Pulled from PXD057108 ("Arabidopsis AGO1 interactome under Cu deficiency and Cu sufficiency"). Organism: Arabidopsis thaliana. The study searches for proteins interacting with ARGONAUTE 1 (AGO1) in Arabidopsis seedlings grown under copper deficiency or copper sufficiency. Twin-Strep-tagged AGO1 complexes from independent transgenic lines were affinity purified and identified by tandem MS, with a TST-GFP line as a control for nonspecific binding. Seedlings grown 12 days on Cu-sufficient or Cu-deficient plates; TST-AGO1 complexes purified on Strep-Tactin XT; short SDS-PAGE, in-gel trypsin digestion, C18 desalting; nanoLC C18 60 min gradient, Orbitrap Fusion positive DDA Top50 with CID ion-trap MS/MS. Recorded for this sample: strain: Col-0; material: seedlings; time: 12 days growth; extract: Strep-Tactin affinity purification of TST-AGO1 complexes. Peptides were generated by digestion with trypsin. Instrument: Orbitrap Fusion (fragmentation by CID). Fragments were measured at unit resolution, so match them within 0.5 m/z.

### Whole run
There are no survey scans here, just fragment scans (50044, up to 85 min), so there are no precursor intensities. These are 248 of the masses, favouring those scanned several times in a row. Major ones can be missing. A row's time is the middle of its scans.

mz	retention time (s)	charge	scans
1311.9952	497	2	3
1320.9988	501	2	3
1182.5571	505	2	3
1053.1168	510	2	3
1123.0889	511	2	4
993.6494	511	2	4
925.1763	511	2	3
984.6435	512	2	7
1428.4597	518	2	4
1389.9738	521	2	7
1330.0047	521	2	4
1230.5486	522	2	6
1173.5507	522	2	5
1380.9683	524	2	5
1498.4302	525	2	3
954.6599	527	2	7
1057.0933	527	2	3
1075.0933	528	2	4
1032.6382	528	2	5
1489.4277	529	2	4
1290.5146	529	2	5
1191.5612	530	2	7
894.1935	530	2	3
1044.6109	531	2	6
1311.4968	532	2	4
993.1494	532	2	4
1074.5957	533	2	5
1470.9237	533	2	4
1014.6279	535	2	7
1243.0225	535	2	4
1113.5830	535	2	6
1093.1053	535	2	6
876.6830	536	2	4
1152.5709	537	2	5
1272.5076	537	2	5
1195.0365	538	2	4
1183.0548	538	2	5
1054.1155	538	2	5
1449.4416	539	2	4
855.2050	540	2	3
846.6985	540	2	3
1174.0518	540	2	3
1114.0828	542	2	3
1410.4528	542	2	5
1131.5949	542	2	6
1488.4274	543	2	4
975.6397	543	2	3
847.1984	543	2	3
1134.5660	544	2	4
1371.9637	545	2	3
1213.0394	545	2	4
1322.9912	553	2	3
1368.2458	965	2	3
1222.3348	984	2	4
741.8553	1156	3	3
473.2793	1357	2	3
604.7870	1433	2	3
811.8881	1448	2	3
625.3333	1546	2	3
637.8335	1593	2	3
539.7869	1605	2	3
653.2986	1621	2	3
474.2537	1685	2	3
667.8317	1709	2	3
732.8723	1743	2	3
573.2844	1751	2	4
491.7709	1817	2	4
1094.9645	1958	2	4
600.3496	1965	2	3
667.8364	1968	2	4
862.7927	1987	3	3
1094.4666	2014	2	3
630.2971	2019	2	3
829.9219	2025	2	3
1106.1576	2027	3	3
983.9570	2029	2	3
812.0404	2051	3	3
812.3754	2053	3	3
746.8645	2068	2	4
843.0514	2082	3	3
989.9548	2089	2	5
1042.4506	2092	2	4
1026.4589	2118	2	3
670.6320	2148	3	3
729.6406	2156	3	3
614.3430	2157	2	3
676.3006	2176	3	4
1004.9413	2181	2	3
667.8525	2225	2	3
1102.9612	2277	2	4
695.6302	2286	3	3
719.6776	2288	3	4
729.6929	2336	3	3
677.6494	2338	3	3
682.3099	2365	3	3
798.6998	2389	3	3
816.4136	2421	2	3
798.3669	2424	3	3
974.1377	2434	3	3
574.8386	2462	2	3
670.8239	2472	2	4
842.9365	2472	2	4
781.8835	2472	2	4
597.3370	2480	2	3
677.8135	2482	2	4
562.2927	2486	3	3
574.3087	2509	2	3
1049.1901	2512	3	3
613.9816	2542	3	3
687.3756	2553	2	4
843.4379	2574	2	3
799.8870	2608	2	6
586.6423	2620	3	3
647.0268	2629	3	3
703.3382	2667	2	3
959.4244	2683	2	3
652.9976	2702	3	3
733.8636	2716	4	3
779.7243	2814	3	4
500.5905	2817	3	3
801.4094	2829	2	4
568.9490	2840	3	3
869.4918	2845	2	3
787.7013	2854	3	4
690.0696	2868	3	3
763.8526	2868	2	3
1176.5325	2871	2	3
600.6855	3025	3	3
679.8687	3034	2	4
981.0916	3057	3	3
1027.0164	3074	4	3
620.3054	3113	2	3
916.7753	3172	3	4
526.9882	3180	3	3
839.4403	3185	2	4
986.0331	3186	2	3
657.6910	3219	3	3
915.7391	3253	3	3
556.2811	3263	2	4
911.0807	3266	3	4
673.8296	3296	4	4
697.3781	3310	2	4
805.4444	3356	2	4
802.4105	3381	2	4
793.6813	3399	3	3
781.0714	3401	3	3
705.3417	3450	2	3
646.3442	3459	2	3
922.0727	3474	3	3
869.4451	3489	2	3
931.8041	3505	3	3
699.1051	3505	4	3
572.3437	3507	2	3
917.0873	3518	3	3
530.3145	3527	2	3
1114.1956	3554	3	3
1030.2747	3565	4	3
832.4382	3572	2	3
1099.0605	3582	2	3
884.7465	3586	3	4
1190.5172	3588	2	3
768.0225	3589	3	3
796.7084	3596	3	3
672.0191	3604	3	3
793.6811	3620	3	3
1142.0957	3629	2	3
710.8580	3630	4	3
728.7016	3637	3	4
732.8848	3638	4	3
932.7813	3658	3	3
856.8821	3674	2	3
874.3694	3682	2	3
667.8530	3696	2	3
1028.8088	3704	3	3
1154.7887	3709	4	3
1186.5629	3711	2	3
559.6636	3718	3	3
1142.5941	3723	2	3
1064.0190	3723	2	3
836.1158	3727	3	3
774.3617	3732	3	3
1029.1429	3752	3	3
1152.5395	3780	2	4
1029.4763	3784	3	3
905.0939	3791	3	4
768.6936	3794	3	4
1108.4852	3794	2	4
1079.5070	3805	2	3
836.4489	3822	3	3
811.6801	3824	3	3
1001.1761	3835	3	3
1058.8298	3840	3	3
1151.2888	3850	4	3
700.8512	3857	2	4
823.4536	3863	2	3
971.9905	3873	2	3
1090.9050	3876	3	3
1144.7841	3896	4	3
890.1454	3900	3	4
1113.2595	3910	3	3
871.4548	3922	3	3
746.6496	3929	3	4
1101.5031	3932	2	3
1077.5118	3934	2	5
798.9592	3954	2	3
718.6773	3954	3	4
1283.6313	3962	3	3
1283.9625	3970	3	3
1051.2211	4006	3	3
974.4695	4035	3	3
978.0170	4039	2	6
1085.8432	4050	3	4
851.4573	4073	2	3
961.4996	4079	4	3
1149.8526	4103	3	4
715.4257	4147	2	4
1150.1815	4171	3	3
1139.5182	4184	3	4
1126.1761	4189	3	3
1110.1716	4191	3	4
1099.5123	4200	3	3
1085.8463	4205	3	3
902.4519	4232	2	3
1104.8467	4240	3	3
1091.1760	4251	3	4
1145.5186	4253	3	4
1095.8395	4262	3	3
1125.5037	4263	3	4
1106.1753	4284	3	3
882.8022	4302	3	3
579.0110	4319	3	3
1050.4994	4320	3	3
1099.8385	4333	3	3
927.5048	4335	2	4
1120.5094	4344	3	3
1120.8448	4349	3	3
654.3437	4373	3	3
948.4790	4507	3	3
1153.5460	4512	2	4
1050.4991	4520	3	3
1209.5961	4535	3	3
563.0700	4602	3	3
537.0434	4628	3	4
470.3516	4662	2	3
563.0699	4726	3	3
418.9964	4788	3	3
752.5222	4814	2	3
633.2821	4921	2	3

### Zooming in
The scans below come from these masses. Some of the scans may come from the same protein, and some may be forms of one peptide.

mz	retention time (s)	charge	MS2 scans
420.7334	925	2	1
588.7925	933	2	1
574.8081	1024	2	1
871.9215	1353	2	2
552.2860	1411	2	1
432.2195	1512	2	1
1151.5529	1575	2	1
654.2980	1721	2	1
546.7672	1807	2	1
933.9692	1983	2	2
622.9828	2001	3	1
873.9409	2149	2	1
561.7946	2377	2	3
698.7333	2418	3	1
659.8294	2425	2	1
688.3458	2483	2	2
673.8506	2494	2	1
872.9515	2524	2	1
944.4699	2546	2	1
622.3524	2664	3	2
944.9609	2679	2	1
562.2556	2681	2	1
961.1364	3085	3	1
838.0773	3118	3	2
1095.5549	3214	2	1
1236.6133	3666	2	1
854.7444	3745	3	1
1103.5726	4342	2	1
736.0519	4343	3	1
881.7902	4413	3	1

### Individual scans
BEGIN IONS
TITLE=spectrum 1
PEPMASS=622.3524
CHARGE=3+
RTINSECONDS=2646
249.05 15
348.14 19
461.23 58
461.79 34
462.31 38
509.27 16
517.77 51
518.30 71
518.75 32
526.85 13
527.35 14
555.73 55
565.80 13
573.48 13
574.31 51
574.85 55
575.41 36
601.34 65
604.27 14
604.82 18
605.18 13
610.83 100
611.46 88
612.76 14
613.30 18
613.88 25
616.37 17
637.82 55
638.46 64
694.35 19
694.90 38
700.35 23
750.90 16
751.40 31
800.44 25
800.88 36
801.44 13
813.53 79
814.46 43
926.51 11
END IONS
Annotation: 601.34 = y5, 700.35 = y6 +V, 813.53 = y7 +L, 926.51 = y8 +I, 637.82 = y11(2+) +PNH, 694.35 = y12(2+) +I, 751.40 = y13(2+) +I, 800.88 = y14(2+) +V, 526.85 = b9(2+), 249.05 = b2-NH3, 348.14 = b3-NH3, 573.48 = b5-H2O, 616.37 = precursor-H2O(3+), 814.46 = y7 isotope
Likeliest peptide: QHVIIPNHILVPEAER (0.99)

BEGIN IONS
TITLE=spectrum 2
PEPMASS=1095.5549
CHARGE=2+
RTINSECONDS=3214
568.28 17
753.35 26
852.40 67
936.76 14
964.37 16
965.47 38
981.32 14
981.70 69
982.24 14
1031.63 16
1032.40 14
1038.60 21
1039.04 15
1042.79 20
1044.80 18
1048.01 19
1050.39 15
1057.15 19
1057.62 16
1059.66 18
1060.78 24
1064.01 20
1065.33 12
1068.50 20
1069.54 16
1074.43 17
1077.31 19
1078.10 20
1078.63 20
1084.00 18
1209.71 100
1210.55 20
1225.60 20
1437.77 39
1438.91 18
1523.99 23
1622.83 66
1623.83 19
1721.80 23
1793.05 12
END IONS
Annotation: 852.40 = y8, 965.47 = y9 +L, 1209.71 = y11 +PF, 1437.77 = y14 +GGN, 1622.83 = y17 +GGA, 1721.80 = y18 +V, 1793.05 = y19 +A, 1039.04 = y22(2+) +GQV, 568.28 = b6, 753.35 = b9 +GGA, 981.70 = b12 +GGN, 1078.63 = b13 +P, 1225.60 = b14 +F, 1523.99 = b17 +LGQ, 1210.55 = y11 isotope, 1438.91 = y14 isotope, 1623.83 = y17 isotope
Likeliest peptide: IGQVAVGGAGGNPFLGQSMSSQK (0.90)

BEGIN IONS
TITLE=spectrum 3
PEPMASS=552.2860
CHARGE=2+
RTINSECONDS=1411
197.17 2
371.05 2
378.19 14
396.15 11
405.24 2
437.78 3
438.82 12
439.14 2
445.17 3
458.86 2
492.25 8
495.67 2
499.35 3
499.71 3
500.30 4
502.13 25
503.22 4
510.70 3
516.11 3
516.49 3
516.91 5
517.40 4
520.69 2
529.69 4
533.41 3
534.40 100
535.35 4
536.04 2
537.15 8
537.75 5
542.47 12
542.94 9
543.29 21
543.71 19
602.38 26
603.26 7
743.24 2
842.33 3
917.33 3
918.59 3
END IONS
Annotation: 602.38 = y6, 502.13 = b4, 743.24 = b7 +PSG, 842.33 = b8 +V, 543.29 = precursor-H2O(2+), 503.22 = b4 isotope, 603.26 = y6 isotope
Likeliest peptide: VMRDPSGVSR (0.90)

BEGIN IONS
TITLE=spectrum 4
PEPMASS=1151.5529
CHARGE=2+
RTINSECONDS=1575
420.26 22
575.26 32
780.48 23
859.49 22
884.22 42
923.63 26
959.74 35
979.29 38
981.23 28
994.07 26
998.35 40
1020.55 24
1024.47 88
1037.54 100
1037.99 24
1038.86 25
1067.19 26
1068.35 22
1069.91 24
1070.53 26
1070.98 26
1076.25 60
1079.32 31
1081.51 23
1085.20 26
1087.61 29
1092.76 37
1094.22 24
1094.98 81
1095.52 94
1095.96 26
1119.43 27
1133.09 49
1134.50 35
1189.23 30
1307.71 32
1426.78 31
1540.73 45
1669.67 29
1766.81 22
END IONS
Annotation: 420.26 = y4, 1024.47 = y9, 1095.52 = y10 +A, 1540.73 = y14, 780.48 = y7-H2O
Likeliest peptide: FTSSNPKSEQTAPEQHIGESK (0.60)

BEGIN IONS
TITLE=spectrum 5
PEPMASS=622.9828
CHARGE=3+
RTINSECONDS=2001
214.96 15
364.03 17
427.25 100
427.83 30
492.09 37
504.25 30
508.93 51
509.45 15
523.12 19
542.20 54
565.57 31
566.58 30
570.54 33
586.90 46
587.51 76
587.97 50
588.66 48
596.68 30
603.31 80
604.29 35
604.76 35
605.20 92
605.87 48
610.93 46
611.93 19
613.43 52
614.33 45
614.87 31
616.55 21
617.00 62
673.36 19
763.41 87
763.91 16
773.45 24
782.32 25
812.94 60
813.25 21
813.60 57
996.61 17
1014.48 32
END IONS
Annotation: 504.25 = y4, 603.31 = y5 +V, 613.43 = y10(2+), 763.41 = y13(2+) +GEN, 509.45 = y13(3+), 812.94 = y14(2+) +V, 1014.48 = b9, 782.32 = b14(2+), 996.61 = b9-H2O, 673.36 = b12-H2O(2+), 773.45 = b14-H2O(2+), 617.00 = precursor-H2O(3+), 604.29 = y5 isotope
Likeliest peptide: EIVGENTRDIHVAEER (0.90)

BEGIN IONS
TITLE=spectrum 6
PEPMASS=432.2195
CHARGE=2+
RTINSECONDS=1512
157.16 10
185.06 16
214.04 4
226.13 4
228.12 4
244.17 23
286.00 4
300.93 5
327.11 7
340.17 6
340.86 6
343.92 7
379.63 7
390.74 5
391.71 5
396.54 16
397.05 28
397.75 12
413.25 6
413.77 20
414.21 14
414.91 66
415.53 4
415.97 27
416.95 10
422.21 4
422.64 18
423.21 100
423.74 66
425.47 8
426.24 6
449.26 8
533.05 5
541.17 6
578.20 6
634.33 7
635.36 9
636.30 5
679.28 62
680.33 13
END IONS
Annotation: 449.26 = y4, 578.20 = y5 +E, 679.28 = y6 +T, 340.17 = y6(2+), 185.06 = b2 +AI, 286.00 = b3 +T, 157.16 = a2, 423.21 = precursor-H2O(2+), 680.33 = y6 isotope
Likeliest peptide: AITEMNGK (0.95)

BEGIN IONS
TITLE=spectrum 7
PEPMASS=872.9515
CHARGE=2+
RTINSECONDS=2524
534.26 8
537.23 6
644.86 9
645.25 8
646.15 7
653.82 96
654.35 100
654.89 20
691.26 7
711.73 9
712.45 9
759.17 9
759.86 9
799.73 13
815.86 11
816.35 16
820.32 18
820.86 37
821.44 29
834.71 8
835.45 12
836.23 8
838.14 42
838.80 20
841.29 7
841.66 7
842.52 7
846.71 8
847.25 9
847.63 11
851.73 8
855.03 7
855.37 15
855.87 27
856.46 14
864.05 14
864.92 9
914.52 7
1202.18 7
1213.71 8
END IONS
Annotation: 653.82 = y12(2+), 816.35 = y7-NH3, 864.05 = precursor-H2O(2+)
Likeliest peptide: [Gln->pyro-Glu]-QVIDPSTSTSQEIKTK (0.60)

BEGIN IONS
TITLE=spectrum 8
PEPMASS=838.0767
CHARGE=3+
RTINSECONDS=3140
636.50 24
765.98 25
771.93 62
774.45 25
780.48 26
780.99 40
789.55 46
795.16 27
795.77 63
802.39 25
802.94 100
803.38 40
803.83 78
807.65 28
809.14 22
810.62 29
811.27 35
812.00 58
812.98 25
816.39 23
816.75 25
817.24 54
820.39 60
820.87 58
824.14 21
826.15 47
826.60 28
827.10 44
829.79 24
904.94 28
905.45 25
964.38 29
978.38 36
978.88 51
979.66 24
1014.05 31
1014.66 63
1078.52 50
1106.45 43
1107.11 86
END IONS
Annotation: 780.99 = y14(2+), 904.94 = y16(2+) +TF, 978.88 = y17(2+) +F, 1014.05 = y18(2+) +A, 1078.52 = y19(2+) +Q, 1106.45 = y20(2+) +G, 636.50 = b13(2+)
Likeliest peptide: AGATGQAFTFFGDQDSKHASDLIK (0.90)

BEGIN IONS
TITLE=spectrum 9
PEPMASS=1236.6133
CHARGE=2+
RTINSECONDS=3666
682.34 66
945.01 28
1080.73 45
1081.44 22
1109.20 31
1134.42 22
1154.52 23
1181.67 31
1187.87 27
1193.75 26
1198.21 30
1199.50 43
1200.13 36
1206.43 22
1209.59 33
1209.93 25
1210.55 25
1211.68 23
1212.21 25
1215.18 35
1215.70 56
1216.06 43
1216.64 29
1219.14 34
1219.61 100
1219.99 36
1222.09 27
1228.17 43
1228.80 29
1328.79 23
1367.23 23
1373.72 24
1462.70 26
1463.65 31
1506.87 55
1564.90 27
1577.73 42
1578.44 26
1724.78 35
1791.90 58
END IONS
Annotation: 682.34 = y6, 1080.73 = y9 +RLE, 1209.59 = y10 +E, 1134.42 = b12
Likeliest peptide: GQAGGLTFFAPSEERLESGLYSR (0.60)

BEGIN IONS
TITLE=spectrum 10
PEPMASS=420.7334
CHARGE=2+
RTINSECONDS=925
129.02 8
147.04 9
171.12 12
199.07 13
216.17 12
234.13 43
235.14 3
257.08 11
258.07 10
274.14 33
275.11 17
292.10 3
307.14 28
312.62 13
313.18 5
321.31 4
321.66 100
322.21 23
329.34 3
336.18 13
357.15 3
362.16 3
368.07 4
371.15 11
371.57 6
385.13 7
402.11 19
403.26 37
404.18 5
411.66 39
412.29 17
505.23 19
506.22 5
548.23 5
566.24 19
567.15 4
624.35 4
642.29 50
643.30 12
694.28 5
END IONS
Annotation: 147.04 = y1 +K, 275.11 = y2 +Q, 404.18 = y3 +E, 505.23 = y4 +T, 642.29 = y5 +H, 321.66 = y5(2+), 371.15 = y6(2+) +V, 199.07 = b2 +VV, 336.18 = b3 +H, 566.24 = b5 +TE, 694.28 = b6 +Q, 129.02 = y1-H2O, 257.08 = y2-H2O, 624.35 = y5-H2O, 312.62 = y5-H2O(2+), 362.16 = y6-H2O(2+), 548.23 = b5-H2O, 171.12 = a2, 411.66 = precursor-H2O(2+), 506.22 = y4 isotope, 567.15 = b5 isotope, 643.30 = y5 isotope
Likeliest peptide: VVHTEQK (0.99)

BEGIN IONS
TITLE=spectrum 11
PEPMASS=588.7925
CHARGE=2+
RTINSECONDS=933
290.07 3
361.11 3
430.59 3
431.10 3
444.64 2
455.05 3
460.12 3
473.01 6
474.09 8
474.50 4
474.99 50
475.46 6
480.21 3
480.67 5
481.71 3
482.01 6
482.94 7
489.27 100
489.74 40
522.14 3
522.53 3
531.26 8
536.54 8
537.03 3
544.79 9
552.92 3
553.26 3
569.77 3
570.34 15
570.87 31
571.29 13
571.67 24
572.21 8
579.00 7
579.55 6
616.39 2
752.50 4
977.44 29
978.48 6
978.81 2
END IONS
Annotation: 752.50 = y6, 977.44 = y8 +PQ, 489.27 = y8(2+), 553.26 = y9(2+) +Q, 978.48 = y8 isotope
Likeliest peptide: AQPQHQENPK (0.85)

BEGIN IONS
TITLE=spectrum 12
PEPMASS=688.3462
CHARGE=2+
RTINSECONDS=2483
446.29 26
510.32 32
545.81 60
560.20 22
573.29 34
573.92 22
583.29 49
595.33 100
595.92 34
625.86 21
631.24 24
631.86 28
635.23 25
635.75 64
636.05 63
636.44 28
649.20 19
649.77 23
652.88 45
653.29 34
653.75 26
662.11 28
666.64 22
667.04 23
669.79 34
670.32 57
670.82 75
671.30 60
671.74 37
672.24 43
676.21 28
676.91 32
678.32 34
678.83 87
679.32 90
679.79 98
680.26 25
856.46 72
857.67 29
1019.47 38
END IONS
Annotation: 446.29 = y4, 583.29 = y5 +H, 856.46 = y7 +C[Carbamidomethyl]I, 1019.47 = y8 +Y, 510.32 = y8(2+), 545.81 = y9(2+) +A, 595.33 = y10(2+) +V, 652.88 = y11(2+) +D, 662.11 = b6-H2O, 679.32 = precursor-H2O(2+)
Likeliest peptide: ADVAYC[Carbamidomethyl]IHALSR (0.99)

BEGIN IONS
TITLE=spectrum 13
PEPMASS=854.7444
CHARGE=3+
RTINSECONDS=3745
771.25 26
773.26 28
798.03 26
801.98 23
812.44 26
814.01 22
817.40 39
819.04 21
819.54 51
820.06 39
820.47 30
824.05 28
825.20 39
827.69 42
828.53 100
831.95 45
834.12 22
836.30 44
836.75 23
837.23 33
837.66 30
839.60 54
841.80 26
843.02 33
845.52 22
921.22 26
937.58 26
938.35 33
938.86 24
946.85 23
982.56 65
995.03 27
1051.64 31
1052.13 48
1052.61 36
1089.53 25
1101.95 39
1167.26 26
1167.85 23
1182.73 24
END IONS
Annotation: 982.56 = y9, 820.06 = y15(2+), 1052.61 = b10, 839.60 = b16(2+)
Likeliest peptide: ENNGYSTTGQQSEALPVWITGPGR (0.55)

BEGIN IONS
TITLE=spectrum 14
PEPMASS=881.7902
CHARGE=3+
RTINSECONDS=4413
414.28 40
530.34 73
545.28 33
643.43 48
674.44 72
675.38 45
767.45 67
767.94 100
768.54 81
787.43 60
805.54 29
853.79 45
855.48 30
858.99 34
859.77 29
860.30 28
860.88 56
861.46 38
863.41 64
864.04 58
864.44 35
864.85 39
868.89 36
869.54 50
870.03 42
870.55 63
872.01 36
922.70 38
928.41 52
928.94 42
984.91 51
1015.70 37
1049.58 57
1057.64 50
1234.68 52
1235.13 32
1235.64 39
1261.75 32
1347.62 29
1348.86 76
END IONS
Annotation: 530.34 = y4, 643.43 = y5 +I, 928.41 = y8 +GDI, 1015.70 = y9 +S, 545.28 = b5, 1057.64 = b21(2+), 1235.13 = b24(2+) +LEL, 855.48 = b9-H2O
Likeliest peptide: SLDDNVATGRGLDAKDSGDIILELR (0.30); or QSLSEGSLDKMVRKPVDPEEELR at M+1 (0.20)

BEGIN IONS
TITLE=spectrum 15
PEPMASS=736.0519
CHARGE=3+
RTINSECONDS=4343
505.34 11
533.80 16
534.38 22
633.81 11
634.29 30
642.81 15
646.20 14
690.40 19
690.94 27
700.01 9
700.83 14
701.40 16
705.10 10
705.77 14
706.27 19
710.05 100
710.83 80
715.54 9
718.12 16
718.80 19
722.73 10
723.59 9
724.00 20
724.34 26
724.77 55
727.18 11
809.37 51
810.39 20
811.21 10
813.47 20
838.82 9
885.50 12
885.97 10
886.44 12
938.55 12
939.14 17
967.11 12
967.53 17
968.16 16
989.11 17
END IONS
Annotation: 646.20 = y6, 809.37 = y7 +Y, 642.81 = b13(2+), 810.39 = y7 isotope
Likeliest peptide: QLAGGLDTLTLNSLYDDGALR (0.60)

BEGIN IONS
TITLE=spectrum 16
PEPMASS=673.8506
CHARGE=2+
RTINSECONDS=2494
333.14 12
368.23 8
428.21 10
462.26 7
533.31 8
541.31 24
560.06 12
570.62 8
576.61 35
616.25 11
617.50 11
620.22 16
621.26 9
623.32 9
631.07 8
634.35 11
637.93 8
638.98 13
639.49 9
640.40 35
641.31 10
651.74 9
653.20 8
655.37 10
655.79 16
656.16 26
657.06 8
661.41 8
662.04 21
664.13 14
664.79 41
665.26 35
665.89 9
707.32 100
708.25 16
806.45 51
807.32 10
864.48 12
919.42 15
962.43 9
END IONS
Annotation: 333.14 = y3 +GTR, 462.26 = y4 +E, 533.31 = y5 +A, 620.22 = y6 +S, 707.32 = y7 +S, 806.45 = y8 +V, 919.42 = y9 +L, 617.50 = y12(2+) +GEQ, 428.21 = b4, 541.31 = b5 +L, 640.40 = b6 +V, 623.32 = b6-NH3, 664.79 = precursor-H2O(2+), 641.31 = b6 isotope, 708.25 = y7 isotope, 807.32 = y8 isotope
Likeliest peptide: LGEQLVSSAEGTR (0.99)

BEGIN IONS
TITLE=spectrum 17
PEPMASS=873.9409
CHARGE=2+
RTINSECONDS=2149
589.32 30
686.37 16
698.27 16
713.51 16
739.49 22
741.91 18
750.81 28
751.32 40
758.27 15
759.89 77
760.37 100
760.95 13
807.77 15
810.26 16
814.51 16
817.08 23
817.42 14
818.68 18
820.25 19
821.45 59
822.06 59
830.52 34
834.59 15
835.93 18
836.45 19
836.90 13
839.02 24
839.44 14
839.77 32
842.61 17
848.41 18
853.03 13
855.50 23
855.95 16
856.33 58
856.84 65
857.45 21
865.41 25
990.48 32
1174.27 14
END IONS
Annotation: 830.52 = y8, 990.48 = y9 +C[Carbamidomethyl], 760.37 = y14(2+), 817.42 = y15(2+) +D, 739.49 = b7-H2O
Likeliest peptide: LDEGTKIC[Carbamidomethyl]AETGVTPR (0.65)

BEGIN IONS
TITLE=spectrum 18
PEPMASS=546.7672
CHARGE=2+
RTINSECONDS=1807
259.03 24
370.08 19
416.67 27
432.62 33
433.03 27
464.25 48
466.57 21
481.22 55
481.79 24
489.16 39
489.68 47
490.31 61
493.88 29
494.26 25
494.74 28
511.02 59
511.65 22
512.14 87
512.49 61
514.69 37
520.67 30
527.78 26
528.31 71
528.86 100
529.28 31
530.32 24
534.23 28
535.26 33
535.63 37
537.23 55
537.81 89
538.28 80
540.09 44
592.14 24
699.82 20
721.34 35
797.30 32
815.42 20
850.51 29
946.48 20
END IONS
Annotation: 464.25 = y4, 592.14 = y5 +K, 721.34 = y6 +E, 850.51 = y7 +E, 490.31 = y8(2+) +E, 815.42 = b7, 946.48 = b8 +M, 537.81 = precursor-H2O(2+)
Likeliest peptide: [Acetyl]-AEEEKSVMK (0.99)

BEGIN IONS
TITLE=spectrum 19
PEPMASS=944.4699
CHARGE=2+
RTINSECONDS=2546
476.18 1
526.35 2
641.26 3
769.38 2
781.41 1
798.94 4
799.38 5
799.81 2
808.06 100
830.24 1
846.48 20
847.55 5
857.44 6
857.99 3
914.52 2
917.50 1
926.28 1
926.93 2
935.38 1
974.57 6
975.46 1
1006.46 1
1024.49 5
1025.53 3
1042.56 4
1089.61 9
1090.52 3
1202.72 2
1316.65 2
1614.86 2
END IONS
Annotation: 846.48 = y8, 974.57 = y10 +GA, 1089.61 = y11 +D, 1316.65 = y13 +NI, 808.06 = y16(2+) +PSN, 857.44 = y17(2+) +V, 799.38 = b8, 914.52 = b9 +D, 1042.56 = b11 +GA, 798.94 = y16-H2O(2+), 781.41 = b8-H2O, 1024.49 = b11-H2O, 847.55 = y8 isotope, 975.46 = y10 isotope, 1090.52 = y11 isotope
Likeliest peptide: SSVPSNNIDGAPSSVELSK (0.99)

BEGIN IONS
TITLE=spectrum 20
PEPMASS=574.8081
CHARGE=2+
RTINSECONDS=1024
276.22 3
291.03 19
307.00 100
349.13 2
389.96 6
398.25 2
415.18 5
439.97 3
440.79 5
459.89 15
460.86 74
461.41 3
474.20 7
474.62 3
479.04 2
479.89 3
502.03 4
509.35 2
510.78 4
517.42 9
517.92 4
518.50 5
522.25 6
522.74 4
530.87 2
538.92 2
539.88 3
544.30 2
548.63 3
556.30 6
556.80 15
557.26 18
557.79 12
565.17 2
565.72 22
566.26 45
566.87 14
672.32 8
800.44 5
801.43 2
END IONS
Annotation: 415.18 = y4, 672.32 = y6 +KE, 800.44 = y7 +K, 474.20 = y8(2+) +F, 517.92 = y9(2+) +S, 349.13 = b3 +NSF, 565.72 = precursor-H2O(2+), 801.43 = y7 isotope
Likeliest peptide: NSFKKENGPK (0.98)

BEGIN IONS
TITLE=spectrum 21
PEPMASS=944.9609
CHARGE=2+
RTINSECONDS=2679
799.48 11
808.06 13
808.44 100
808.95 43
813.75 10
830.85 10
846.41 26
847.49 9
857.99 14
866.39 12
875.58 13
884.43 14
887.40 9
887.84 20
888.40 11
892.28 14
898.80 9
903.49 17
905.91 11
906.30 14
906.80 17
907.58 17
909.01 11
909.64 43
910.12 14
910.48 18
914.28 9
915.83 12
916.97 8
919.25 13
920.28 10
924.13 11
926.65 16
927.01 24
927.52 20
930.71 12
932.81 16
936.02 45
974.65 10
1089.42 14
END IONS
Annotation: 846.41 = y8, 974.65 = y10 +GA, 1089.42 = y11 +D, 808.44 = y16(2+), 936.02 = precursor-H2O(2+), 847.49 = y8 isotope
Likeliest peptide: SSVPSN[Deamidated]NIDGAPSSVELSK (0.15); or SSVPSNN[Deamidated]IDGAPSSVELSK (0.10)

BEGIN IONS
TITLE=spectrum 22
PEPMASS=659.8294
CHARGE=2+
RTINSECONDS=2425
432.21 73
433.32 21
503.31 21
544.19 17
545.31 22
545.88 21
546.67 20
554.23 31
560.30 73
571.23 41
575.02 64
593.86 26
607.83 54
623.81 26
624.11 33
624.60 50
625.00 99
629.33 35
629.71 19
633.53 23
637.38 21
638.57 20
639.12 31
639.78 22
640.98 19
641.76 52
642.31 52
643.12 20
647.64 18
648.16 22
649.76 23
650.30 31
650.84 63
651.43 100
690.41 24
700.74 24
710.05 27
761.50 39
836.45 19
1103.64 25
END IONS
Annotation: 690.41 = y6, 761.50 = y7 +A, 1103.64 = y10 +DNL, 629.33 = b6, 650.84 = precursor-H2O(2+)
Likeliest peptide: SQDNLALEDVSK (0.60)

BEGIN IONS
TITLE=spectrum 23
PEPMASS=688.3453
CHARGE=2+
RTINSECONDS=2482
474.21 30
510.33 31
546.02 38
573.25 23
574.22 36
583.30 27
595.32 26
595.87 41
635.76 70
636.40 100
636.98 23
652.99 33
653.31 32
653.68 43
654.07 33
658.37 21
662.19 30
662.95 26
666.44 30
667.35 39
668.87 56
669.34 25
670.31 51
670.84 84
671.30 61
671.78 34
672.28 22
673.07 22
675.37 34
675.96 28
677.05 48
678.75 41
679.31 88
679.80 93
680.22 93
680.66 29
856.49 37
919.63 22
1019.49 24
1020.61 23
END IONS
The same precursor as scan 12 and at about the same time. Shared peaks include scan 12's y5, y7, y8, y8(2+), y9(2+), y10(2+) and y11(2+).
Annotation: 583.30 = y5, 856.49 = y7 +C[Carbamidomethyl]I, 1019.49 = y8 +Y, 510.33 = y8(2+), 546.02 = y9(2+) +A, 595.32 = y10(2+) +V, 652.99 = y11(2+) +D, 680.22 = b6, 679.31 = precursor-H2O(2+)
Likeliest peptide: ADVAYC[Carbamidomethyl]IHALSR (0.99)

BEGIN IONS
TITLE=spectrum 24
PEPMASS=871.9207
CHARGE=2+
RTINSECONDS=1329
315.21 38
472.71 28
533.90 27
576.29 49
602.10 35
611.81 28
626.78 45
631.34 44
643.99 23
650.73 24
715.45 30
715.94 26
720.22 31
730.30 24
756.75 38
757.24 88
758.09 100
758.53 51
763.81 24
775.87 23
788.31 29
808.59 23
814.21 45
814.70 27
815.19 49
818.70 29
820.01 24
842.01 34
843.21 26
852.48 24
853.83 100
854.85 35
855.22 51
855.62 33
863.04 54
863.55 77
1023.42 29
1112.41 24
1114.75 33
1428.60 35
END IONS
Annotation: 315.21 = y3 +APK, 631.34 = y6 +NSD, 730.30 = y7 +V, 650.73 = y12(2+), 815.19 = y15(2+) +AEE, 1112.41 = b10, 1428.60 = b13 or y13, 863.04 = precursor-H2O(2+)
Likeliest peptide: NAEENNNKVVNSDAPK (0.90)

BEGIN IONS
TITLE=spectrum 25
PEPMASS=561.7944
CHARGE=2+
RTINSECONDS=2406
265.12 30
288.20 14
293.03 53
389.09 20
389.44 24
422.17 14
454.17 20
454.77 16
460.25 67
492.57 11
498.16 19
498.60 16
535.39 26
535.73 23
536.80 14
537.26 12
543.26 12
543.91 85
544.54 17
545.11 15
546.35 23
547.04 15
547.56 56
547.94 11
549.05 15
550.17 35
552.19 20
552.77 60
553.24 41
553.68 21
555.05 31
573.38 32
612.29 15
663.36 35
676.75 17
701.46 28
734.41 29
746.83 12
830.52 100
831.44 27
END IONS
Annotation: 288.20 = y2 +LR, 389.44 = y3 +T, 460.25 = y4 +A, 573.38 = y5 +L, 701.46 = y6 +Q, 830.52 = y7 +E, 293.03 = b2 +YE, 422.17 = b3 +E, 550.17 = b4 +Q, 663.36 = b5 +L, 734.41 = b6 +A, 265.12 = a2, 552.77 = precursor-H2O(2+), 831.44 = y7 isotope
Likeliest peptide: YEEQLATLR (0.99)

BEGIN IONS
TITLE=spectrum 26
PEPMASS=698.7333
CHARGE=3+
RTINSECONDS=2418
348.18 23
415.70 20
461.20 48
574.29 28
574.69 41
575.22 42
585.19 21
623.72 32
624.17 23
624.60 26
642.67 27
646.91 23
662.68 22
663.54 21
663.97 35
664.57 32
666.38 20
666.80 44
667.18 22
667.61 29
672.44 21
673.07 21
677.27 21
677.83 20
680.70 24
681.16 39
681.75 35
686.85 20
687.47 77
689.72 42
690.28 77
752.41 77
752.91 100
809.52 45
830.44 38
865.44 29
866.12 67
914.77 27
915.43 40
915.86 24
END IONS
Annotation: 830.44 = y7, 415.70 = y7(2+), 646.91 = y11(2+), 752.91 = y13(2+) +PN, 865.44 = y15(2+) +II, 915.43 = y16(2+) +V, 681.75 = b12(2+), 672.44 = b12-H2O(2+), 348.18 = b3-NH3 or y9(3+), 574.29 = b5-NH3 or b10-H2O(2+)
Likeliest peptide: QHVIIPNHILVPEAERTK (0.90)

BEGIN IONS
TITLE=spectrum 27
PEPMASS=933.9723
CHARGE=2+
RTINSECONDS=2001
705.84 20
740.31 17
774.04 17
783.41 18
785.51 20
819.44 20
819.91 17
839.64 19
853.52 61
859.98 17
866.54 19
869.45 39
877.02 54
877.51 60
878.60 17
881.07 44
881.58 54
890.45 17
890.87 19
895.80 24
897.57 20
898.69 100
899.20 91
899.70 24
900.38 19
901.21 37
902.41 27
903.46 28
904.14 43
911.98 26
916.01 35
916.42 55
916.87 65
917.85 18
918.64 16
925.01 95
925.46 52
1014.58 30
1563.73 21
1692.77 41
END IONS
Annotation: 740.31 = y6, 853.52 = y7 +I, 869.45 = y15(2+), 1014.58 = b9, 1563.73 = b14, 1692.77 = b15 +E, 925.01 = precursor-H2O(2+)
Likeliest peptide: EIVGENTRDIHVAEER (0.90)

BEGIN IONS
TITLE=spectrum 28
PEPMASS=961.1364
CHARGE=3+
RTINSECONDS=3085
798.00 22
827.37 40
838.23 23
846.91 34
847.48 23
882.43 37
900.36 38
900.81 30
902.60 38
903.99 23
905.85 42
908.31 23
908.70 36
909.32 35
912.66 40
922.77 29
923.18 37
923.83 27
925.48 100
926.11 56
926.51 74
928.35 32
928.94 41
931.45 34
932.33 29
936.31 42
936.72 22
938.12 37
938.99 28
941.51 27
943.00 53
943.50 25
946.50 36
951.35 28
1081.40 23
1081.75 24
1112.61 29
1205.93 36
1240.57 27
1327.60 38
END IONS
Annotation: 1081.75 = y10, 882.43 = y15(2+), 946.50 = y16(2+) +K, 846.91 = y22(3+), 1327.60 = y23(2+) +D, 827.37 = b14(2+), 900.36 = b15(2+) +F, 936.31 = b16(2+) +A
Likeliest peptide: NLDESVTDDKLREHFAPFGTITSC[Carbamidomethyl]K at M+1 (0.65)

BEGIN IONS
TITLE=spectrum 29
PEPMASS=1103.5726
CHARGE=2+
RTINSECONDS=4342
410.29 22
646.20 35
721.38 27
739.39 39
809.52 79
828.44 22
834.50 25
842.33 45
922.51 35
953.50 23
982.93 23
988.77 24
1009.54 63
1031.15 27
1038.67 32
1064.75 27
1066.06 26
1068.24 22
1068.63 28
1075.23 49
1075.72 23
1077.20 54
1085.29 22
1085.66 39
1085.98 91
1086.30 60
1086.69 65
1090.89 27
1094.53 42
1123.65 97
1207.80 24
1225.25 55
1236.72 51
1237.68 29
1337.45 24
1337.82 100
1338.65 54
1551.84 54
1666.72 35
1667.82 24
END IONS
Annotation: 646.20 = y6, 809.52 = y7 +Y, 922.51 = y8 +L, 1009.54 = y9 +S, 1123.65 = y10 +N, 1236.72 = y11 +L, 1337.82 = y12 +T, 1551.84 = y14 +TL, 1666.72 = y15 +D, 982.93 = y19(2+), 410.29 = b5-NH3, 739.39 = b8-NH3, 953.50 = b10-NH3, 1094.53 = precursor-H2O(2+), 1237.68 = y11 isotope, 1338.65 = y12 isotope, 1667.82 = y15 isotope
Likeliest peptide: QLAGGLDTLTLNSLYDDGALR (0.99)

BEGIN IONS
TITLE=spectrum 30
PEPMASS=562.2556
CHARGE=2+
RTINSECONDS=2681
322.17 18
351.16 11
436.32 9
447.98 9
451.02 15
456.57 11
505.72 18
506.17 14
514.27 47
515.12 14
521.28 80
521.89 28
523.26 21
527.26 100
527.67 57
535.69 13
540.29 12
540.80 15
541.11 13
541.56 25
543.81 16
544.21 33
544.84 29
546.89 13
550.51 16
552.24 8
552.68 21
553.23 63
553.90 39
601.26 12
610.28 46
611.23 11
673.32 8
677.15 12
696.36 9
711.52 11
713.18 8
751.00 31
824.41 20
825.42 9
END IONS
Annotation: 322.17 = y2 +FR, 436.32 = y3 +N, 523.26 = y4 +S, 610.28 = y5 +S, 824.41 = y7 +DV, 505.72 = y9(2+) +GE, 514.27 = b5, 601.26 = b6 +S, 553.23 = precursor-H2O(2+), 515.12 = b5 isotope, 611.23 = y5 isotope, 825.42 = y7 isotope
Likeliest peptide: [Acetyl]-AGEDVSSNFR (0.99)

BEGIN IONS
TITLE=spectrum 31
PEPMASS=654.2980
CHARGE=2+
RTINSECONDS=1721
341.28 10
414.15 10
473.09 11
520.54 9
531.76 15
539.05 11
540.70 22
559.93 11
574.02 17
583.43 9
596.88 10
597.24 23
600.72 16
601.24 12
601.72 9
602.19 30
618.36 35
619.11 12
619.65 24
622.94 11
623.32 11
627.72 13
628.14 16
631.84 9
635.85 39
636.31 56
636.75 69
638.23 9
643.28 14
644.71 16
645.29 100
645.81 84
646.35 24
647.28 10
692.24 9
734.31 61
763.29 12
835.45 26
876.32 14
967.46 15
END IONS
Annotation: 734.31 = y6, 835.45 = y7 +T, 583.43 = y10(2+) +DNT, 473.09 = b5, 574.02 = b6 +T, 645.29 = precursor-H2O(2+)
Likeliest peptide: AADNTTPDSYPR (0.90)

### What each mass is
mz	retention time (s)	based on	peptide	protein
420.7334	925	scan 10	VVHTEQK	Flocculation protein (DUF1296) (Q0WUY5)
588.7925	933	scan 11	AQPQHQENPK	hypothetical protein (A0A7G2FG86)
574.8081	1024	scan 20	NSFKKENGPK	Flocculation protein (DUF1296) (Q0WUY5)
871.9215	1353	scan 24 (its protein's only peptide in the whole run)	NAEENNNKVVNSDAPK	PPI1 (rests on one peptide)
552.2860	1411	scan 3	VMRDPSGVSR	PAB8
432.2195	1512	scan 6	AITEMNGK	PAB8
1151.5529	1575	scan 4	FTSSNPKSEQTAPEQHIGESK (uncertain)	Flocculation protein (DUF1296) (Q0WUY5), if the peptide is right
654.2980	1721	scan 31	AADNTTPDSYPR	SNL6
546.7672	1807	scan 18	[Acetyl]-AEEEKSVMK	hypothetical protein (A0A178W6R0)
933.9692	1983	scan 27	EIVGENTRDIHVAEER	CID3
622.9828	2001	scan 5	EIVGENTRDIHVAEER	CID3
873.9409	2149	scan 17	LDEGTKIC[Carbamidomethyl]AETGVTPR (uncertain)	hypothetical protein (A0A178W6R0), if the peptide is right
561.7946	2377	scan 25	YEEQLATLR	hypothetical protein (A0A7G2FG86)
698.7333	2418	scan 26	QHVIIPNHILVPEAERTK	Flocculation protein (DUF1296) (Q0WUY5)
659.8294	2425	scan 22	SQDNLALEDVSK (uncertain)	SNL6, if the peptide is right
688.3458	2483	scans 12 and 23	ADVAYC[Carbamidomethyl]IHALSR	At1g14910 (or a close relative)
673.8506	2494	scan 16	LGEQLVSSAEGTR	DRP2B
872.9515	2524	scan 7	[Gln->pyro-Glu]-QVIDPSTSTSQEIKTK (uncertain)	Flocculation protein (DUF1296) (Q0WUY5), if the peptide is right
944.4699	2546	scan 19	SSVPSNNIDGAPSSVELSK	Flocculation protein (DUF1296) (Q0WUY5)
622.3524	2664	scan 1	QHVIIPNHILVPEAER	Flocculation protein (DUF1296) (Q0WUY5)
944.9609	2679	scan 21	SSVPSN[Deamidated]NIDGAPSSVELSK (only a guess)	Flocculation protein (DUF1296) (Q0WUY5), if the peptide is right
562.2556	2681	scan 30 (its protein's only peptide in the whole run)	[Acetyl]-AGEDVSSNFR	Signal transducer, putative (DUF3550/UPF0682) (Q94BN1) (rests on one peptide)
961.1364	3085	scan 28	NLDESVTDDKLREHFAPFGTITSC[Carbamidomethyl]K at M+1 (uncertain)	PAB8, if the peptide is right
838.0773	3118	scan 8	AGATGQAFTFFGDQDSKHASDLIK	RH14
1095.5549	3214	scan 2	IGQVAVGGAGGNPFLGQSMSSQK	FTSH5
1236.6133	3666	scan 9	GQAGGLTFFAPSEERLESGLYSR (uncertain)	FTSH5 (or a close relative), if the peptide is right
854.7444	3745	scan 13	ENNGYSTTGQQSEALPVWITGPGR (uncertain)	Flocculation protein (DUF1296) (Q0WUY5), if the peptide is right
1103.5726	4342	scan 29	QLAGGLDTLTLNSLYDDGALR	At1g14910
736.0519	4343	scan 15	QLAGGLDTLTLNSLYDDGALR (uncertain)	At1g14910, if the peptide is right
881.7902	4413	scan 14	SLDDNVATGRGLDAKDSGDIILELR (only a guess)	-

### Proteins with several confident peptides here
- Scans 1, 10, 19, 20 and 26: 5 peptides of Flocculation protein (DUF1296) (At3g07660, Q0WUY5). These scans cover residues 112-121, 181-199, 208-214 and 367-384 of its 841 residues. Scans 4, 7, 13 and 21 may belong here too.
- Scans 3 and 6: 2 peptides of Polyadenylate-binding protein 8 (PAB8, Q9FXA2). These scans cover residues 358-367 and 383-390 of its 671 residues. Scan 28 may belong here too.
- Scans 11 and 25: 2 peptides of hypothetical protein (AT9943_LOCUS19749, A0A7G2FG86). These scans cover residues 103-112 and 164-172 of its 284 residues.
- Scans 12, 23 and 29: 2 peptides of Putative clathrin assembly protein At1g14910 (At1g14910, P94017). These scans cover residues 66-77 and 446-466 of its 692 residues. 1 of the peptides could also come from a close relative. Scan 15 may belong here too.